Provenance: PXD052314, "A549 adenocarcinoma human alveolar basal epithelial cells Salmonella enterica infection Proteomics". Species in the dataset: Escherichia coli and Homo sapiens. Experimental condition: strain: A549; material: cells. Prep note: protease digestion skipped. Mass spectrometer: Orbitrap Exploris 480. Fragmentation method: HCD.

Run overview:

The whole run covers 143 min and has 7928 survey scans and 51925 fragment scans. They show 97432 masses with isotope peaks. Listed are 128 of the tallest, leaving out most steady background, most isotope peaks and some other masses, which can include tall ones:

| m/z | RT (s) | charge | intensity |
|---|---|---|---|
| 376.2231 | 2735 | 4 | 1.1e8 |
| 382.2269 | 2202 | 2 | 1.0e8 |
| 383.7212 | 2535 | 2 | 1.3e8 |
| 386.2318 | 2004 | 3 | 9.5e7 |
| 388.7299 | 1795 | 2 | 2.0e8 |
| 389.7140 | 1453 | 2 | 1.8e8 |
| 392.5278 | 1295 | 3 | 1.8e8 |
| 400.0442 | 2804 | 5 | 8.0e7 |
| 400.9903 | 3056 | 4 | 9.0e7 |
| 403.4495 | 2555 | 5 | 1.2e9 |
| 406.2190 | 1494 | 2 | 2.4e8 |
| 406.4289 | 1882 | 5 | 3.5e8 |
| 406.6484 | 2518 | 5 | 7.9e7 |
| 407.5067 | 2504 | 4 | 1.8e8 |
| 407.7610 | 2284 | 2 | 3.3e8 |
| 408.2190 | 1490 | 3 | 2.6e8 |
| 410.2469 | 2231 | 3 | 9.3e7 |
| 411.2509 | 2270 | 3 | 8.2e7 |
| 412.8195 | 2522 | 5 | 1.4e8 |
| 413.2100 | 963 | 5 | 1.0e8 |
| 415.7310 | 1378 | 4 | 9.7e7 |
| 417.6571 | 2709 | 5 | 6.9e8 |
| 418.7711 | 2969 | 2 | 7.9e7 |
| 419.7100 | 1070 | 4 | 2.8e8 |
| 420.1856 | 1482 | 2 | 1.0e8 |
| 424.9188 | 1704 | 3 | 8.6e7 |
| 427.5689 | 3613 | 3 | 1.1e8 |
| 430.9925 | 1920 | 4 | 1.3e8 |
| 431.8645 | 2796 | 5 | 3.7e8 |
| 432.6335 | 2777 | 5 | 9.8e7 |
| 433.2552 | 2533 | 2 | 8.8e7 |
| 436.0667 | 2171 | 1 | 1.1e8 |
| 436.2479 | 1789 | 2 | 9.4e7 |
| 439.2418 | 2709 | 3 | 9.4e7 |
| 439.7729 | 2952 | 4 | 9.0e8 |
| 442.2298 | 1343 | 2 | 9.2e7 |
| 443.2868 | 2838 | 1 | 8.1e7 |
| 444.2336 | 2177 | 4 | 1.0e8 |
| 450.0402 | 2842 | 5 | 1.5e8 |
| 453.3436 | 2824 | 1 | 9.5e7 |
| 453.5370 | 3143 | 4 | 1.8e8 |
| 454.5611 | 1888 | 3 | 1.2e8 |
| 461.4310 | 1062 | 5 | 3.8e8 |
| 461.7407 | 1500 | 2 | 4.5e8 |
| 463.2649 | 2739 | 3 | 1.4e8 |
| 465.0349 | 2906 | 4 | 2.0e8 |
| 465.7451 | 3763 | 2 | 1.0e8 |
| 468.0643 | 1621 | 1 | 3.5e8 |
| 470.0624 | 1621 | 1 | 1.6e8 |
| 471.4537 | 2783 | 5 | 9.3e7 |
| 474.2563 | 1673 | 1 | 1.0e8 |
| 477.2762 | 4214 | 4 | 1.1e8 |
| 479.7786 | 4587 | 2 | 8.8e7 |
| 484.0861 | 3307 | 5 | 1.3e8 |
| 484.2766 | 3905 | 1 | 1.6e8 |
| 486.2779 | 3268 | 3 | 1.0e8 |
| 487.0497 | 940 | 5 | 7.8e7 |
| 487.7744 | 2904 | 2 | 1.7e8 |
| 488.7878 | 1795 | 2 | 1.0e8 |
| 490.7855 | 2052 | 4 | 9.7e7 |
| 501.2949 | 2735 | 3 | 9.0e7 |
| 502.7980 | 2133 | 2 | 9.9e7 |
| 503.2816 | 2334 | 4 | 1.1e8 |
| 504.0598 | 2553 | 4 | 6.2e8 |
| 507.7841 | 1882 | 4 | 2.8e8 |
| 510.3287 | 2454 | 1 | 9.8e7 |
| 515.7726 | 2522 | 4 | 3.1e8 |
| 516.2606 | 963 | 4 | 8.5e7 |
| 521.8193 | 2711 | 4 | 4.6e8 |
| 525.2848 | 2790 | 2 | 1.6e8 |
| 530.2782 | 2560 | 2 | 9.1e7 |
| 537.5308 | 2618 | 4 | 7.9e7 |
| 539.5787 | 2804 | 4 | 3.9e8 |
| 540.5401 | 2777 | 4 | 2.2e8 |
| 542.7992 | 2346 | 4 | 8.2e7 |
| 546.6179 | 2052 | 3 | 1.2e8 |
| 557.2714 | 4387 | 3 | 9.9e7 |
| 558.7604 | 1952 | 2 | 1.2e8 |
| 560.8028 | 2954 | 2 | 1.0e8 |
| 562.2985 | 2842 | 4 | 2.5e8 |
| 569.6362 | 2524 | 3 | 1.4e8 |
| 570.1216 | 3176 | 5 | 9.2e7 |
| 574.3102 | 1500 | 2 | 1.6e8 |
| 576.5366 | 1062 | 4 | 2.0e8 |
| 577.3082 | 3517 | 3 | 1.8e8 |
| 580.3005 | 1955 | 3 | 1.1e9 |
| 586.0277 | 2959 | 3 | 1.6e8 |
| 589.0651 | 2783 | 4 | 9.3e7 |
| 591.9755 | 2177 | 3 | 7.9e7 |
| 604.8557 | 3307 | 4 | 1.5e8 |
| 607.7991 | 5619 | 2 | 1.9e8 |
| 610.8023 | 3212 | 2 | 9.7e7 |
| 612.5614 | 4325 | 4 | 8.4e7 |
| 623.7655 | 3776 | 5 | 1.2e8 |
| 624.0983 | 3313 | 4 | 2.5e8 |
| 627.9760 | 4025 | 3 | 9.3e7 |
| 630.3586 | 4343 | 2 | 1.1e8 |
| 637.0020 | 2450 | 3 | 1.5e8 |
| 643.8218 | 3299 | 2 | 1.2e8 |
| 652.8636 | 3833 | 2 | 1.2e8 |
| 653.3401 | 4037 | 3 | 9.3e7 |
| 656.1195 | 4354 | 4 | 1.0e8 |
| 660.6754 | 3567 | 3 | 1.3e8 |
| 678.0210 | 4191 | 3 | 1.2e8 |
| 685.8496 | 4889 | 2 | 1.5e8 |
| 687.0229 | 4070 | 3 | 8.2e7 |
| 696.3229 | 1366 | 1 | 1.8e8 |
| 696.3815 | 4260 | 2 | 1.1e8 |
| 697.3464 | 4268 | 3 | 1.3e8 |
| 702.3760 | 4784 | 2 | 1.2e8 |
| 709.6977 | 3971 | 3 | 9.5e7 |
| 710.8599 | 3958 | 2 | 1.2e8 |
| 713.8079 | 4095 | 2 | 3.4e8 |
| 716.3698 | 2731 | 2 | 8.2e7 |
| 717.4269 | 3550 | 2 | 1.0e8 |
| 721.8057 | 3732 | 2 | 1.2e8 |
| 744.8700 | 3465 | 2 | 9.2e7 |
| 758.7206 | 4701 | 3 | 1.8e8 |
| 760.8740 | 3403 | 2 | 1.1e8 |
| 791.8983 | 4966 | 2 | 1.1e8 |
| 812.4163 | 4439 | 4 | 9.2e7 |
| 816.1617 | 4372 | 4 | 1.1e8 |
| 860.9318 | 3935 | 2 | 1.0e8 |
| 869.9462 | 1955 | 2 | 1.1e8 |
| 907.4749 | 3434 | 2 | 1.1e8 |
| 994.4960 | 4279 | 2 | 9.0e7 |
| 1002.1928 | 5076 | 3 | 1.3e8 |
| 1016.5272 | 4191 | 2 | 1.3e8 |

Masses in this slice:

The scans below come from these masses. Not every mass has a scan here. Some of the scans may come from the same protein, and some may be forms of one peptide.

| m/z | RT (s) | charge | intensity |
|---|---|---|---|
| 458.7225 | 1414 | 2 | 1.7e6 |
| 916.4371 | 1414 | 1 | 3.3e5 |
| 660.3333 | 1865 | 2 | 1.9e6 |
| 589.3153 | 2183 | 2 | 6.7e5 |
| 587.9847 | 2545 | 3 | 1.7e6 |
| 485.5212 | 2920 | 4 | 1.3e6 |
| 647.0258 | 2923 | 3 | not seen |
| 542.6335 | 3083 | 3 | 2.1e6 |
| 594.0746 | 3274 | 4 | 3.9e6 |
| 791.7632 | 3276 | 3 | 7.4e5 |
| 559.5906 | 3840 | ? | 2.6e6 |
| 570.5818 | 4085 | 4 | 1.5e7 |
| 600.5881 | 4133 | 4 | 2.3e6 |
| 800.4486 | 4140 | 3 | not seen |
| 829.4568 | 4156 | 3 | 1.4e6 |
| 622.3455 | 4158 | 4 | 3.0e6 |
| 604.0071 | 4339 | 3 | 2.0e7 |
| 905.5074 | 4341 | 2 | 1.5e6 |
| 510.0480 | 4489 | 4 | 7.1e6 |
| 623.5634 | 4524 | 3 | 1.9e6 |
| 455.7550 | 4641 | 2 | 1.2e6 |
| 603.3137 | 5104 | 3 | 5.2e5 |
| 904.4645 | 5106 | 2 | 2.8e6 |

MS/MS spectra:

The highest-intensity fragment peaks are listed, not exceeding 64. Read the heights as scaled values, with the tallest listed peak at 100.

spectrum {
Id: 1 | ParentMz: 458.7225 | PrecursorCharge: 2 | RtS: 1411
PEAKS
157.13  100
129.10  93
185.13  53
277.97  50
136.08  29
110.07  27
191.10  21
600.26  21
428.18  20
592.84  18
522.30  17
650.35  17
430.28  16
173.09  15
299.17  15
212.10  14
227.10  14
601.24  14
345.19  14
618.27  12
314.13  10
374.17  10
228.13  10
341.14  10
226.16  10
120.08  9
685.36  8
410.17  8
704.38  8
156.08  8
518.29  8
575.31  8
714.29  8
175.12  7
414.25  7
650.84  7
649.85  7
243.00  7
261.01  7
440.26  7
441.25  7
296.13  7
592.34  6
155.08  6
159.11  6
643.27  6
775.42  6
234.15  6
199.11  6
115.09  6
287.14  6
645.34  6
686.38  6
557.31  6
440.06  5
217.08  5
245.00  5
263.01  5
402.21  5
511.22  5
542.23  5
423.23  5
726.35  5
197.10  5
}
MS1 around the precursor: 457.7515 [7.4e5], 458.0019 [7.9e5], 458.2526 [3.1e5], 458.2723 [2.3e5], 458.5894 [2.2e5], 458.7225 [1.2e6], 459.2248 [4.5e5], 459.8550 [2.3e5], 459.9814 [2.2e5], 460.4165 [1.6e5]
Leading candidate: ALNPESNTA - 90%
Explained peaks:
157.13,a2
173.09,y2-H2O
185.13,b2
191.10,y2
287.14,y3-H2O
296.13,internal PES-H2O
299.17,b3
314.13,internal PES
341.14,internal NPE
374.17,y4-H2O
428.18,internal NPES
600.26,y6-H2O
601.24,y6-NH3
618.27,y6

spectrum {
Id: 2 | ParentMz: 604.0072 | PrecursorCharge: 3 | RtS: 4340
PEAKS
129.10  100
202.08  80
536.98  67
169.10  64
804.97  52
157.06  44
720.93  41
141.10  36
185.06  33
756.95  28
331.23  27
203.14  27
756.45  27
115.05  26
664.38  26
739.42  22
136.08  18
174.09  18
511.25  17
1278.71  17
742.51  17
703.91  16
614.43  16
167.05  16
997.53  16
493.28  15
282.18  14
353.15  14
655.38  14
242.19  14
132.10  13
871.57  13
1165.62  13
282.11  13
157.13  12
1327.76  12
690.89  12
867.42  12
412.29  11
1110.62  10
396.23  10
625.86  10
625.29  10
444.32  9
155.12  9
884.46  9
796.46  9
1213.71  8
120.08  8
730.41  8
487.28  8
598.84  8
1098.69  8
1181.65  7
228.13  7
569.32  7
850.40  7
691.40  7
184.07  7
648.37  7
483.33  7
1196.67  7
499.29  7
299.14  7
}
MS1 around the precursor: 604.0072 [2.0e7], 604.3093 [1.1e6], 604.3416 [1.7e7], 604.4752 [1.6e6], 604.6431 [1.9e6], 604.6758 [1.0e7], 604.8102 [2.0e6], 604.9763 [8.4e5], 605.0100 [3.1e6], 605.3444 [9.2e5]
Leading candidate: SNPALNDNLEKGLLKAL - 99%
Explained peaks:
132.10,y1
141.10,internal PA-CO
169.10,internal PA
174.09,a2
184.07,b2-H2O
185.06,b2-NH3
202.08,b2
203.14,y2
228.13,internal LN
242.19,internal LK
282.11,b3-NH3
282.18,internal PAL
299.14,b3
331.23,y3
353.15,b4-NH3
396.23,internal NPAL
412.29,internal KGLL
444.32,y4
511.25,internal PALND
536.98,y15^3
614.43,y6
625.29,internal PALNDN
655.38,y12-H2O^2
664.38,y12^2
720.93,y13^2
742.51,y7
756.45,y14^2
756.95,y14^2 M+1
796.46,y15-NH3^2
804.97,y15^2
871.57,y8
1098.69,y10
1213.71,y11
1327.76,y12

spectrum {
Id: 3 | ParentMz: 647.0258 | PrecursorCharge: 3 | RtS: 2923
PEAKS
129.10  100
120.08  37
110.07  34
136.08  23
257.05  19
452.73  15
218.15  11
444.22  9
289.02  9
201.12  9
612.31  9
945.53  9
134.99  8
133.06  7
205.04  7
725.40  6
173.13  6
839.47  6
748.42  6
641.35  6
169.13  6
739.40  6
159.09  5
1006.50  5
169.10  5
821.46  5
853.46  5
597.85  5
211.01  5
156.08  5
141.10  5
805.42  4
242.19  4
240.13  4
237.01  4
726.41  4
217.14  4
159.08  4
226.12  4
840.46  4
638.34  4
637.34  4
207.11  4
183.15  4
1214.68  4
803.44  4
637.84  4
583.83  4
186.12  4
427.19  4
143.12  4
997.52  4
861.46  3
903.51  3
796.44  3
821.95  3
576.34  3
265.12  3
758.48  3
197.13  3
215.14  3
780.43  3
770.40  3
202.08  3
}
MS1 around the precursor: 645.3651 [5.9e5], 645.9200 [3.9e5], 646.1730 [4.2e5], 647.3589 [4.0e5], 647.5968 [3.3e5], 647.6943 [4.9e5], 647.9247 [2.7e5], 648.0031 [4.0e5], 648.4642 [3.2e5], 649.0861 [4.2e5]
Leading candidate: KNSNPALNDNLEKGLLKA - 90%
Explained peaks:
201.12,y2-NH3
218.15,y2
226.12,b2-NH3
427.19,b4-NH3
444.22,b4
612.31,b6
641.35,precursor-NH3^3
725.40,b7
748.42,y14^2
758.48,y7
796.44,y15-H2O^2
840.46,y16-NH3^2
861.46,b16^2
1214.68,y11

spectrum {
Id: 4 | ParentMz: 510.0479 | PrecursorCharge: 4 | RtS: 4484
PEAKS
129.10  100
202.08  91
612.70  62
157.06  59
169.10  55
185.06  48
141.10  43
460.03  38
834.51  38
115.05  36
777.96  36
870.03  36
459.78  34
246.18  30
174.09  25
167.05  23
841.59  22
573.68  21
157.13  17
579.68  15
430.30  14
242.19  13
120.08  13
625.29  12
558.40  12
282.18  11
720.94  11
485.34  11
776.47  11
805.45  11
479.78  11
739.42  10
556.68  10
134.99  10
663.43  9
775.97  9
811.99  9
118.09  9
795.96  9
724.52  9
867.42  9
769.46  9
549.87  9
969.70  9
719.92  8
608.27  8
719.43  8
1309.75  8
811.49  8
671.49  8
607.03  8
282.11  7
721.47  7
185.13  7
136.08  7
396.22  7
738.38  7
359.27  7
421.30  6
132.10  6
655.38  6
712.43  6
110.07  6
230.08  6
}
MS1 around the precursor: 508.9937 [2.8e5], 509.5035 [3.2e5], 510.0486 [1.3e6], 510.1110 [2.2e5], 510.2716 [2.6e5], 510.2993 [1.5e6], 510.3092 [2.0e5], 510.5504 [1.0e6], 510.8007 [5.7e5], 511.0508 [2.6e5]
Compared with scan 2, this peptide measures about 227.16 Da heavier. Shared peaks include that scan's b2. Shifted by that mass: that scan's y1 to 359.27 (y3 here), y2 to 430.30 (y4 here), y3 to 558.40 (y5 here), y4 to 671.49 (y6 here), y6 to 841.59 (y8 here).
Leading candidate: SNPALNDNLEKGLLKALKV - 99%
Explained peaks:
118.09,y1
141.10,internal PA-CO
157.13,internal AL-CO
169.10,internal PA
174.09,a2
185.06,b2-NH3
185.13,internal AL
202.08,b2
230.08,internal ND
242.19,internal LK
246.18,y2
282.11,b3-NH3
282.18,internal PAL
359.27,y3
396.22,internal NPAL
421.30,y8^2
430.30,y4
459.78,y17^4
460.03,y17^4 M+1
485.34,y9^2
549.87,y10^2
556.68,y15^3
558.40,y5
612.70,y17^3
625.29,internal PALNDN
663.43,y12^2
671.49,y6
712.43,y13-NH3^2
720.94,y13^2
769.46,y14-NH3^2
777.96,y14^2
834.51,y15^2
841.59,y8
870.03,y16^2

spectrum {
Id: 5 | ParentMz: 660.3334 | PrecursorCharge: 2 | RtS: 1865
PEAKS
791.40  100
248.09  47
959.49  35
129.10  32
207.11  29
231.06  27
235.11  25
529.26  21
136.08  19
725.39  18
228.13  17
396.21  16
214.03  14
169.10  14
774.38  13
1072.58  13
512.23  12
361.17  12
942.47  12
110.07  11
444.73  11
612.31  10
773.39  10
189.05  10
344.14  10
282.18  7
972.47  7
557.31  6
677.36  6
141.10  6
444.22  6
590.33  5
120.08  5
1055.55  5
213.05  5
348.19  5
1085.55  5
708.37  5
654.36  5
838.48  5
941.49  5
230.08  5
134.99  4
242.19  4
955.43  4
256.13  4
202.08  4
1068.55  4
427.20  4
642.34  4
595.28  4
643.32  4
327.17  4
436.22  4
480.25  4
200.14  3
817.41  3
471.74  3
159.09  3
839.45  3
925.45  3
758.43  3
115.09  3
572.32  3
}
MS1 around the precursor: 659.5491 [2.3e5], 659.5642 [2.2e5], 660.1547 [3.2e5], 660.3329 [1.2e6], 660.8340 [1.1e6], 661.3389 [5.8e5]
Leading candidate: AYIKNSNPALND - 99%
Explained peaks:
136.08,Y immonium
141.10,internal PA-CO
169.10,internal PA
200.14,internal LN-CO
202.08,internal NS
207.11,a2
228.13,internal LN
230.08,y2-H2O
231.06,y2-NH3
235.11,b2
242.19,internal IK
248.09,y2
282.18,internal PAL
344.14,y3-NH3
348.19,b3
361.17,y3
396.21,b7^2
436.22,b8-NH3^2
444.22,internal KNSN
444.73,b8^2
471.74,b9-NH3^2
480.25,b9^2
512.23,y5-NH3
529.26,y5
572.32,b5-H2O
590.33,b5
677.36,b6
773.39,b7-H2O
774.38,b7-NH3
791.40,b7
941.49,b9-H2O
942.47,b9-NH3
959.49,b9
972.47,y9
1055.55,b10-NH3
1072.58,b10
1085.55,y10

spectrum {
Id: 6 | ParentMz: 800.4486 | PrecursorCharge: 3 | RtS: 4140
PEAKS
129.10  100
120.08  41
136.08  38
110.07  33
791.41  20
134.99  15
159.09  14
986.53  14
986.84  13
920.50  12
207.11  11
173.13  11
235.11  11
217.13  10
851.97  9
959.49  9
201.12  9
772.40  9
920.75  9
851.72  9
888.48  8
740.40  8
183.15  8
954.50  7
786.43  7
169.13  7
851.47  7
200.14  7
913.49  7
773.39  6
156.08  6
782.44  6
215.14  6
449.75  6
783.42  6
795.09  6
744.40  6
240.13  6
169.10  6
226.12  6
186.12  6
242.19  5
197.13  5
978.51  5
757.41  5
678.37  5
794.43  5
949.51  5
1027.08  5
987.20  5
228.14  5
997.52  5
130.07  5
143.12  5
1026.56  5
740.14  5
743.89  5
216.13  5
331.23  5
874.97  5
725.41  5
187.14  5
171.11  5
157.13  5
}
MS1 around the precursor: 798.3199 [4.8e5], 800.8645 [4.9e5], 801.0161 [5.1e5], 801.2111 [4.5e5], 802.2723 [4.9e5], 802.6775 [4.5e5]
Compared with scan 5, this peptide measures about 1079.67 Da heavier. Shared peaks include that scan's b2, b7 and b9.
Leading candidate: AYIKNSNPALNDNLEKGLLKAL - 90%
Explained peaks:
136.08,Y immonium
207.11,a2
235.11,b2
331.23,y3
773.39,b7-H2O
791.41,b7
794.43,precursor-H2O^3
959.49,b9
978.51,b18^2
1026.56,y19^2

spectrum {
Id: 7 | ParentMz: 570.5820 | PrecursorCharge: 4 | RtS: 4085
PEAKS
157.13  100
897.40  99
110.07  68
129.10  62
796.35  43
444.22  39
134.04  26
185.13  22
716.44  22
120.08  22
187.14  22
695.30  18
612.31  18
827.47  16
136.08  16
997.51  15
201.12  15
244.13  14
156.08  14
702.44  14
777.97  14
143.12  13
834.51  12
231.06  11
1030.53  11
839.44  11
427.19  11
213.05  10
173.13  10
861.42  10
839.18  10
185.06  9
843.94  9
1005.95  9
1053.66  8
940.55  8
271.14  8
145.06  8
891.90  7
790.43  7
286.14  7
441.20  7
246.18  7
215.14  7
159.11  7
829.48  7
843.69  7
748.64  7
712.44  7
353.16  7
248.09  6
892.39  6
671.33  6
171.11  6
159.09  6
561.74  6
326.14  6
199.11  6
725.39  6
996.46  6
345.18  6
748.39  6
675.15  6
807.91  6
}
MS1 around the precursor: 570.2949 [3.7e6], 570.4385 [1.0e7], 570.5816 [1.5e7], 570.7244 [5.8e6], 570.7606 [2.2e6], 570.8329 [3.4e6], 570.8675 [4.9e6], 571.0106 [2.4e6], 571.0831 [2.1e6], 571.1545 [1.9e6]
Against scan 4, the neutral mass is about 242.14 Da heavier. Shared peaks include that scan's y2, y14^2 and y15^2. Shifted by that mass: that scan's b2 to 444.22 (b4 here).
Leading candidate: KNSNPALNDNLEKGLLKALKV - 90%
Explained peaks:
246.18,y2
271.14,b5^2
427.19,b4-NH3
444.22,b4
612.31,b6
712.44,y13-NH3^2
725.39,b7
748.39,b14^2
777.97,y14^2
834.51,y15^2
839.44,b8

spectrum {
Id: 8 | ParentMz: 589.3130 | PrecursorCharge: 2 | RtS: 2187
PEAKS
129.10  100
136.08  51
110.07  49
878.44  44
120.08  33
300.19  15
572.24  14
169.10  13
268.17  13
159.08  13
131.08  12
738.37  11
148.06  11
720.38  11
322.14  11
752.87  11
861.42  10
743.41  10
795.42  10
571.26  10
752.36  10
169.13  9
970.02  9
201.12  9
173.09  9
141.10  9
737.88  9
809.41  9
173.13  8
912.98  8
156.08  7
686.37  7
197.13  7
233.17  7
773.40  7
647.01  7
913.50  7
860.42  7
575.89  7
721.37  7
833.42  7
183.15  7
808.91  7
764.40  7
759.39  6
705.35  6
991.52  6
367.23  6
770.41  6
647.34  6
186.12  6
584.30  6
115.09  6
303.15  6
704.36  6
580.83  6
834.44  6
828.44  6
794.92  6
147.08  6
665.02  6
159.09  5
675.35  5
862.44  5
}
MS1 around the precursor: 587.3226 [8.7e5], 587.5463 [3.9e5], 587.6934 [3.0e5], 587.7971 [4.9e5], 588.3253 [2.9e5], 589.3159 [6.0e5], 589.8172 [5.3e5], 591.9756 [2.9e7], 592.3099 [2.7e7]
Leading candidate: SAYIKNSNPAL - 85%; alternatively other - 15%
Explained peaks:
131.08,a2
136.08,Y immonium
159.08,b2
300.19,y3
322.14,b3
743.41,y7
764.40,b7
860.42,b8-H2O
861.42,b8-NH3
878.44,b8

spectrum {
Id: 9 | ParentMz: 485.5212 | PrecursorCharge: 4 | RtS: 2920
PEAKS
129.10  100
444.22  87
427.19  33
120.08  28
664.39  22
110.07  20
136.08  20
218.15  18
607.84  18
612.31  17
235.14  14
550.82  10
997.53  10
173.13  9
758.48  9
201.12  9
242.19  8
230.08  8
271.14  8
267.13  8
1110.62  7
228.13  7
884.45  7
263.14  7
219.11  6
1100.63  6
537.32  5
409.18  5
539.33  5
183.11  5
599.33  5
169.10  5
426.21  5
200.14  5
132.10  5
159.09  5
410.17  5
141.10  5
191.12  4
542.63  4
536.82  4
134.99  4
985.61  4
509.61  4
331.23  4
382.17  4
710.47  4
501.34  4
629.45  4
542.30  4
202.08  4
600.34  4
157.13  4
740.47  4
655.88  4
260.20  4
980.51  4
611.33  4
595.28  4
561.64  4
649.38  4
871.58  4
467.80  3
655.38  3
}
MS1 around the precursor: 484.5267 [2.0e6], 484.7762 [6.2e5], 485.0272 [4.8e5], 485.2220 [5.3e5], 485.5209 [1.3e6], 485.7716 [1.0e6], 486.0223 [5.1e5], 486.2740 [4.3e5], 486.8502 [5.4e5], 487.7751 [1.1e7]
The same neutral mass as scan 3, at another charge and at about the same time. The peaks in common include scan 3's b4, b6, y2 and y7.
Leading candidate: KNSNPALNDNLEKGLLKA - 99%
Explained peaks:
141.10,internal PA-CO
169.10,internal PA
200.14,y2-H2O
201.12,y2-NH3
202.08,internal NS
218.15,y2
228.13,internal LN
230.08,internal ND
242.19,internal LK
271.14,b5^2
331.23,y3
426.21,b4-H2O
427.19,b4-NH3
444.22,b4
501.34,y5
550.82,y10^2
595.28,b6-NH3
599.33,y11-NH3^2
607.84,y11^2
612.31,b6
655.38,y12-H2O^2
655.88,y12-NH3^2
664.39,y12^2
740.47,y7-H2O
758.48,y7
985.61,y9
1100.63,y10

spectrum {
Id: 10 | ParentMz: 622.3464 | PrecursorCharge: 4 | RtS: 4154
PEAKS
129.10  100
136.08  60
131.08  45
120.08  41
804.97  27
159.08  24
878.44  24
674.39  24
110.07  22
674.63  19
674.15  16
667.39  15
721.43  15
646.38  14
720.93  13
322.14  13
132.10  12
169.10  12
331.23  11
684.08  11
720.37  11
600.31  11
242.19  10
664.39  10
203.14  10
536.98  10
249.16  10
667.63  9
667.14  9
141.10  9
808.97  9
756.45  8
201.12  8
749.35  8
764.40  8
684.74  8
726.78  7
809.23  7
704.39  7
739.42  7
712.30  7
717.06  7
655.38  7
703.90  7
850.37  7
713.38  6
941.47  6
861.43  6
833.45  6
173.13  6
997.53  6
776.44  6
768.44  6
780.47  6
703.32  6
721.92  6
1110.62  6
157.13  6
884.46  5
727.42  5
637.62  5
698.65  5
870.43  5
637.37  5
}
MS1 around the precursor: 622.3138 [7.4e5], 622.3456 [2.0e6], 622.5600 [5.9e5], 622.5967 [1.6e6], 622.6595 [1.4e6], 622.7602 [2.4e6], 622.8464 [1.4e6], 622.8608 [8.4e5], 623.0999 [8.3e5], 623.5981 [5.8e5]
Against scan 6, the neutral mass is about 87.03 Da heavier. Shared peaks include scan 6's y3. Moved by the same mass: that scan's b2 to 322.14 (b3 here), b7 to 878.44 (b8 here).
Leading candidate: SAYIKNSNPALNDNLEKGLLKAL - 90%
Explained peaks:
131.08,a2
132.10,y1
136.08,Y immonium
159.08,b2
203.14,y2
322.14,b3
331.23,y3
536.98,y15^3
655.38,y12-H2O^2
664.39,y12^2
720.93,y13^2
721.43,y13^2 M+1
756.45,y14^2
764.40,b7
804.97,y15^2
878.44,b8

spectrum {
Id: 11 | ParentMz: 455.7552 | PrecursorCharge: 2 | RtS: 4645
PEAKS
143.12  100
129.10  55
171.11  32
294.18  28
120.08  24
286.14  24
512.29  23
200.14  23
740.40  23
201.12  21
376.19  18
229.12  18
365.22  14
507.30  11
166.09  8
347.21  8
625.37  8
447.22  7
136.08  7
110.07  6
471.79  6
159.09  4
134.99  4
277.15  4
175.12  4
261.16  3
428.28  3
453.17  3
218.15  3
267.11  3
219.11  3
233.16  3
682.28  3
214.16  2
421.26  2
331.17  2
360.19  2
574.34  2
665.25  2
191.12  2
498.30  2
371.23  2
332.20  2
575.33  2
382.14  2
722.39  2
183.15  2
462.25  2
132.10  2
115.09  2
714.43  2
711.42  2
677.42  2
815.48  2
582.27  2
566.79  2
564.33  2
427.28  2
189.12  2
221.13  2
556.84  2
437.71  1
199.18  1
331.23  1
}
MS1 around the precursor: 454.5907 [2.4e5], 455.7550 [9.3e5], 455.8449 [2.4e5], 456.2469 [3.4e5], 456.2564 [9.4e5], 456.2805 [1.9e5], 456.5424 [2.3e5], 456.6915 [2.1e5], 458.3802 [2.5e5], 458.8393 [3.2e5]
Leading candidate: GLDIFAKF - 98%
Explained peaks:
120.08,F immonium
143.12,a2
166.09,y1
171.11,b2
191.12,internal FA-CO
200.14,internal AK
201.12,internal LD-CO
219.11,internal FA
229.12,internal LD
233.16,internal IF-CO
261.16,internal IF
277.15,y2-NH3
286.14,b3
294.18,y2
332.20,internal IFA
347.21,y3-H2O
365.22,y3
376.19,internal DIF
447.22,internal DIFA
512.29,y4
625.37,y5
722.39,y6-H2O
740.40,y6

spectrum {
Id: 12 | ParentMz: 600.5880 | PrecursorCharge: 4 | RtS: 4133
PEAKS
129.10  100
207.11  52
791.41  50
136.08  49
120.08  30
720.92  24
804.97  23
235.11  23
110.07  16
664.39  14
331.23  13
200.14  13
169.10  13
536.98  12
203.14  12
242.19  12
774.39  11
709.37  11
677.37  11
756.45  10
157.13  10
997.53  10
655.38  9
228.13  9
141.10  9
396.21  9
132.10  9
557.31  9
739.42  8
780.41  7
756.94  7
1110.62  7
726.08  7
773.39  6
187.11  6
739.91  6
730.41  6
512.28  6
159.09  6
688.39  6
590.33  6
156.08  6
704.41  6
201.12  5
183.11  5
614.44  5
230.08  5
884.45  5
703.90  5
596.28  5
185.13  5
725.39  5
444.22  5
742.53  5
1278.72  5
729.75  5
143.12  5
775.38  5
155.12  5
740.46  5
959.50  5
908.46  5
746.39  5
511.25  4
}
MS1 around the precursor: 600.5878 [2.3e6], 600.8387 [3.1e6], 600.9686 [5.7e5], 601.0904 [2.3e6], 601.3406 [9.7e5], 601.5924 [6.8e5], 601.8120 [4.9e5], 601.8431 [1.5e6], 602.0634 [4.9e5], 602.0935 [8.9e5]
The same neutral mass as scan 6, in a different charge state and at about the same time. Shared peaks include that scan's b2, b7, b9 and y3.
Leading candidate: AYIKNSNPALNDNLEKGLLKAL - 99%
Explained peaks:
132.10,y1
136.08,Y immonium
141.10,internal PA-CO
169.10,internal PA
185.13,y2-H2O
200.14,internal KA
203.14,y2
207.11,a2
228.13,internal LN
230.08,internal ND
235.11,b2
242.19,internal IK
331.23,y3
396.21,b7^2
444.22,internal KNSN
511.25,internal PALND
536.98,y15^3
590.33,b5
655.38,y12-H2O^2
664.39,y12^2
677.37,b6
720.92,y13^2
756.45,y14^2
773.39,b7-H2O
774.39,b7-NH3
791.41,b7
804.97,y15^2
884.45,b16-H2O^2
959.50,b9

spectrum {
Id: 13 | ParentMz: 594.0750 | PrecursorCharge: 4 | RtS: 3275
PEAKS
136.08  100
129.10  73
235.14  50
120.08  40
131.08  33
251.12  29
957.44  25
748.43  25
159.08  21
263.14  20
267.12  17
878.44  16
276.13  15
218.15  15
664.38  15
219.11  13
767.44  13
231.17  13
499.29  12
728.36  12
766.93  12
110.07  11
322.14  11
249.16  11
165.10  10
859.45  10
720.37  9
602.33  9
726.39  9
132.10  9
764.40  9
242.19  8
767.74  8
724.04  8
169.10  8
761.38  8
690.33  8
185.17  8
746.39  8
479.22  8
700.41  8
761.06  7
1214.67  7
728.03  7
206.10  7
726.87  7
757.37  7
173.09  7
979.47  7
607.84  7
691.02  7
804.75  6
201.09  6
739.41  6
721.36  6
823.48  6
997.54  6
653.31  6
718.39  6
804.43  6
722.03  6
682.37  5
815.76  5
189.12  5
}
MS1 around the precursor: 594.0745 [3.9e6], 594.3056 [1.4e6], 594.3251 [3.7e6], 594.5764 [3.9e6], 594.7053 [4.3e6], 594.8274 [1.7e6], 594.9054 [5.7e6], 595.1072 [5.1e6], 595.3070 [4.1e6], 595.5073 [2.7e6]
Compared with scan 10, the neutral mass is about 113.09 Da lighter. Shared peaks include that scan's b2, b3, b7 and b8. Moved by the same mass, divided by the ion's charge: scan 10's y3 to 218.15 (y2 here), y12^2 to 607.84 (y11^2 here), y13^2 to 664.38 (y12^2 here), y15^2 to 748.43 (y14^2 here), y15^3 to 499.29 (y14^3 here).
Leading candidate: SAYIKNSNPALNDNLEKGLLKA - 90%
Explained peaks:
131.08,a2
136.08,Y immonium
159.08,b2
218.15,y2
322.14,b3
499.29,y14^3
607.84,y11^2
664.38,y12^2
746.39,b7-H2O
748.43,y14^2
764.40,b7
878.44,b8
1214.67,y11

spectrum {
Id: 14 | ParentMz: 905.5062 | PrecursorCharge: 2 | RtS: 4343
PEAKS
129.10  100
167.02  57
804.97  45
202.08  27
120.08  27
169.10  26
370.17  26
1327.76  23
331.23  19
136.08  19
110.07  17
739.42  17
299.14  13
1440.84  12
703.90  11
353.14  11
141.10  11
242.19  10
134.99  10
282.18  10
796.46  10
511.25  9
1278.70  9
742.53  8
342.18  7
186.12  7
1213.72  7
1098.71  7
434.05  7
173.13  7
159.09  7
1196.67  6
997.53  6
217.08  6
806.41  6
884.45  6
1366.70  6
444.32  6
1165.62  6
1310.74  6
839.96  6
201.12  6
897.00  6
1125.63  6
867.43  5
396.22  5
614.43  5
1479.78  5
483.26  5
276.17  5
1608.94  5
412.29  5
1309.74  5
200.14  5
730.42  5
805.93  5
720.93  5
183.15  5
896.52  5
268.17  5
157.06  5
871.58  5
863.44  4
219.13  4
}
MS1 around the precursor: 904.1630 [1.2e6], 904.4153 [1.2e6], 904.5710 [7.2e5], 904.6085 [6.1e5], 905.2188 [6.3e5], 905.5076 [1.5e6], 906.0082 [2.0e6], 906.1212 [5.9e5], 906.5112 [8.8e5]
The same neutral mass as scan 2, in a different charge state and at about the same time. Recurring here: scan 2's y3, y4, y6, y7, y11, y12, y13^2 and y15^2.
Leading candidate: SNPALNDNLEKGLLKAL - 99%
Explained peaks:
202.08,b2
282.18,internal PAL
299.14,b3
331.23,y3
342.18,a4
353.14,b4-NH3
370.17,b4
412.29,internal KGLL
444.32,y4
483.26,b5
511.25,internal PALND
614.43,y6
720.93,y13^2
742.53,y7
796.46,y15-NH3^2
804.97,y15^2
839.96,b16^2
897.00,precursor-NH3^2
1213.72,y11
1309.74,y12-H2O
1310.74,y12-NH3
1327.76,y12
1366.70,b13
1440.84,y13
1479.78,b14
1608.94,y15

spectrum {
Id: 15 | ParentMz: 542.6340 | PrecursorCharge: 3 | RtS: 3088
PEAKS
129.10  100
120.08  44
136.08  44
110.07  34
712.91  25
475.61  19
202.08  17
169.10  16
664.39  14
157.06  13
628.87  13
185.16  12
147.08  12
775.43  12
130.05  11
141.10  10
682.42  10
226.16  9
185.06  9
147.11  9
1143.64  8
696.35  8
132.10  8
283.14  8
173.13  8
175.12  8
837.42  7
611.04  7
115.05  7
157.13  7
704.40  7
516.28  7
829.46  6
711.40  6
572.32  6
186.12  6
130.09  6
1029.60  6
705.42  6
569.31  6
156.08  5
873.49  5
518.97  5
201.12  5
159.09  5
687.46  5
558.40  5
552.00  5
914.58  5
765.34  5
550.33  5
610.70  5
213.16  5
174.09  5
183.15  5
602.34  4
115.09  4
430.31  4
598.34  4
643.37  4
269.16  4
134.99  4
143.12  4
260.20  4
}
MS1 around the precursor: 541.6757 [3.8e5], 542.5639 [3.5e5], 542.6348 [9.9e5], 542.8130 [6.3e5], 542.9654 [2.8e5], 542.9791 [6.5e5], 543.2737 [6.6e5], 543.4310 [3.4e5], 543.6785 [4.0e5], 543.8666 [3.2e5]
Against scan 14, the neutral mass is about 184.12 Da lighter. Recurring here: that scan's b2. Shifted by that mass: that scan's y3 to 147.11 (y1 here), y4 to 260.20 (y2 here), y6 to 430.31 (y4 here), y7 to 558.40 (y5 here), y11 to 1029.60 (y9 here).
Leading candidate: SNPALNDNLEKGLLK - 99%
Explained peaks:
129.10,y1-H2O
130.09,y1-NH3
147.11,y1
174.09,a2
185.06,b2-NH3
202.08,b2
260.20,y2
430.31,y4
475.61,y13^3
558.40,y5
572.32,y10^2
628.87,y11^2
664.39,y12^2
704.40,y13-NH3^2
712.91,y13^2
914.58,y8
1029.60,y9
1143.64,y10

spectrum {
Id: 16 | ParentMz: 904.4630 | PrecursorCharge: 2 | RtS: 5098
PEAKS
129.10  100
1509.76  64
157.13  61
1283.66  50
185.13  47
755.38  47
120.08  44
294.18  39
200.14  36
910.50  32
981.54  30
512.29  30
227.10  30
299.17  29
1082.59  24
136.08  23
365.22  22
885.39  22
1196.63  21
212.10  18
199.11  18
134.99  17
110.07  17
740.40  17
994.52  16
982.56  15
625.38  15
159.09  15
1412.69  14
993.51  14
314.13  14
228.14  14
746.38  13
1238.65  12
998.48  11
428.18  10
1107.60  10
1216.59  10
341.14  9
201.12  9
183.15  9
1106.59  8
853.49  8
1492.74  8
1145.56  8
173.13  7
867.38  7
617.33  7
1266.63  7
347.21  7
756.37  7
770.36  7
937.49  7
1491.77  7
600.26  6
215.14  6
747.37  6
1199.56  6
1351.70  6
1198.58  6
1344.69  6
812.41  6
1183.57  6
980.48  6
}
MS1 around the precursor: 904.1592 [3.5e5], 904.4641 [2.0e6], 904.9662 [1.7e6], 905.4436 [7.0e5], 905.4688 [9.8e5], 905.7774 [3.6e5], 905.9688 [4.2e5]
Relative to scan 1, this peptide measures about 891.48 Da heavier. Recurring here: that scan's b2 and b3. Shifted by that mass: that scan's y2 to 1082.59 (y10 here), y6 to 1509.76 (y14 here).
Leading candidate: ALNPESNTAGLDIFAKF - 99%
Explained peaks:
120.08,F immonium
157.13,a2
185.13,b2
199.11,internal PE-CO
200.14,internal AK
212.10,internal NP
227.10,internal PE
228.14,internal LN
294.18,y2
299.17,b3
314.13,internal PES
341.14,internal NPE
347.21,y3-H2O
365.22,y3
428.18,internal NPES
512.29,y4
600.26,internal PESNTA
625.38,y5
740.40,y6
746.38,y14-H2O^2
755.38,y14^2
812.41,y15^2
853.49,y7
910.50,y8
981.54,y9
1082.59,y10
1183.57,b12
1196.63,y11
1266.63,y12-NH3
1283.66,y12
1492.74,y14-NH3
1509.76,y14

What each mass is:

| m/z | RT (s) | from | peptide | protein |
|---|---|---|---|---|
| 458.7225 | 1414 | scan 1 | ALNPESNTA | CLIC1 |
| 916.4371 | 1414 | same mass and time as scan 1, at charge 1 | ALNPESNTA | CLIC1 |
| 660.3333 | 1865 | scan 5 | AYIKNSNPALND | CLIC1 |
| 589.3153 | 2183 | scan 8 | SAYIKNSNPAL | CLIC1 |
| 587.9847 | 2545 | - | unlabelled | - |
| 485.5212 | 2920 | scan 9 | KNSNPALNDNLEKGLLKA | CLIC1 |
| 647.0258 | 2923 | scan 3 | KNSNPALNDNLEKGLLKA | CLIC1 |
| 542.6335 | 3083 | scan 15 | SNPALNDNLEKGLLK | CLIC1 |
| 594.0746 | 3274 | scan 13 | SAYIKNSNPALNDNLEKGLLKA | CLIC1 |
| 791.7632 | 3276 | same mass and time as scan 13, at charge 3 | SAYIKNSNPALNDNLEKGLLKA | CLIC1 |
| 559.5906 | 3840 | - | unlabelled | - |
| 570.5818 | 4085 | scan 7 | KNSNPALNDNLEKGLLKALKV | CLIC1 |
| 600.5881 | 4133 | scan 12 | AYIKNSNPALNDNLEKGLLKAL | CLIC1 |
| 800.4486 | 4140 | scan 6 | AYIKNSNPALNDNLEKGLLKAL | CLIC1 |
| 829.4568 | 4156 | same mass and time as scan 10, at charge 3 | SAYIKNSNPALNDNLEKGLLKAL | CLIC1 |
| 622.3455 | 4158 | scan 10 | SAYIKNSNPALNDNLEKGLLKAL | CLIC1 |
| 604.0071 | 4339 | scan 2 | SNPALNDNLEKGLLKAL | CLIC1 |
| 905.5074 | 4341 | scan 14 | SNPALNDNLEKGLLKAL | CLIC1 |
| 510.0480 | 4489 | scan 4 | SNPALNDNLEKGLLKALKV | CLIC1 |
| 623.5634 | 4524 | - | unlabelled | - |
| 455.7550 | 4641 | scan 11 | GLDIFAKF | CLIC1 |
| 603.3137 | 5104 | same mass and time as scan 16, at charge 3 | ALNPESNTAGLDIFAKF | CLIC1 |
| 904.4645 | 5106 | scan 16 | ALNPESNTAGLDIFAKF | CLIC1 |

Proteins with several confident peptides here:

- Scans 1, 2, 3, 4, 5, 6, 7, 8, 9, 10, 11, 12, 13, 14, 15 and 16: 13 peptides of Chloride intracellular channel protein 1 (CLIC1, O00299). These scans cover residues 98-139 of its 241 residues.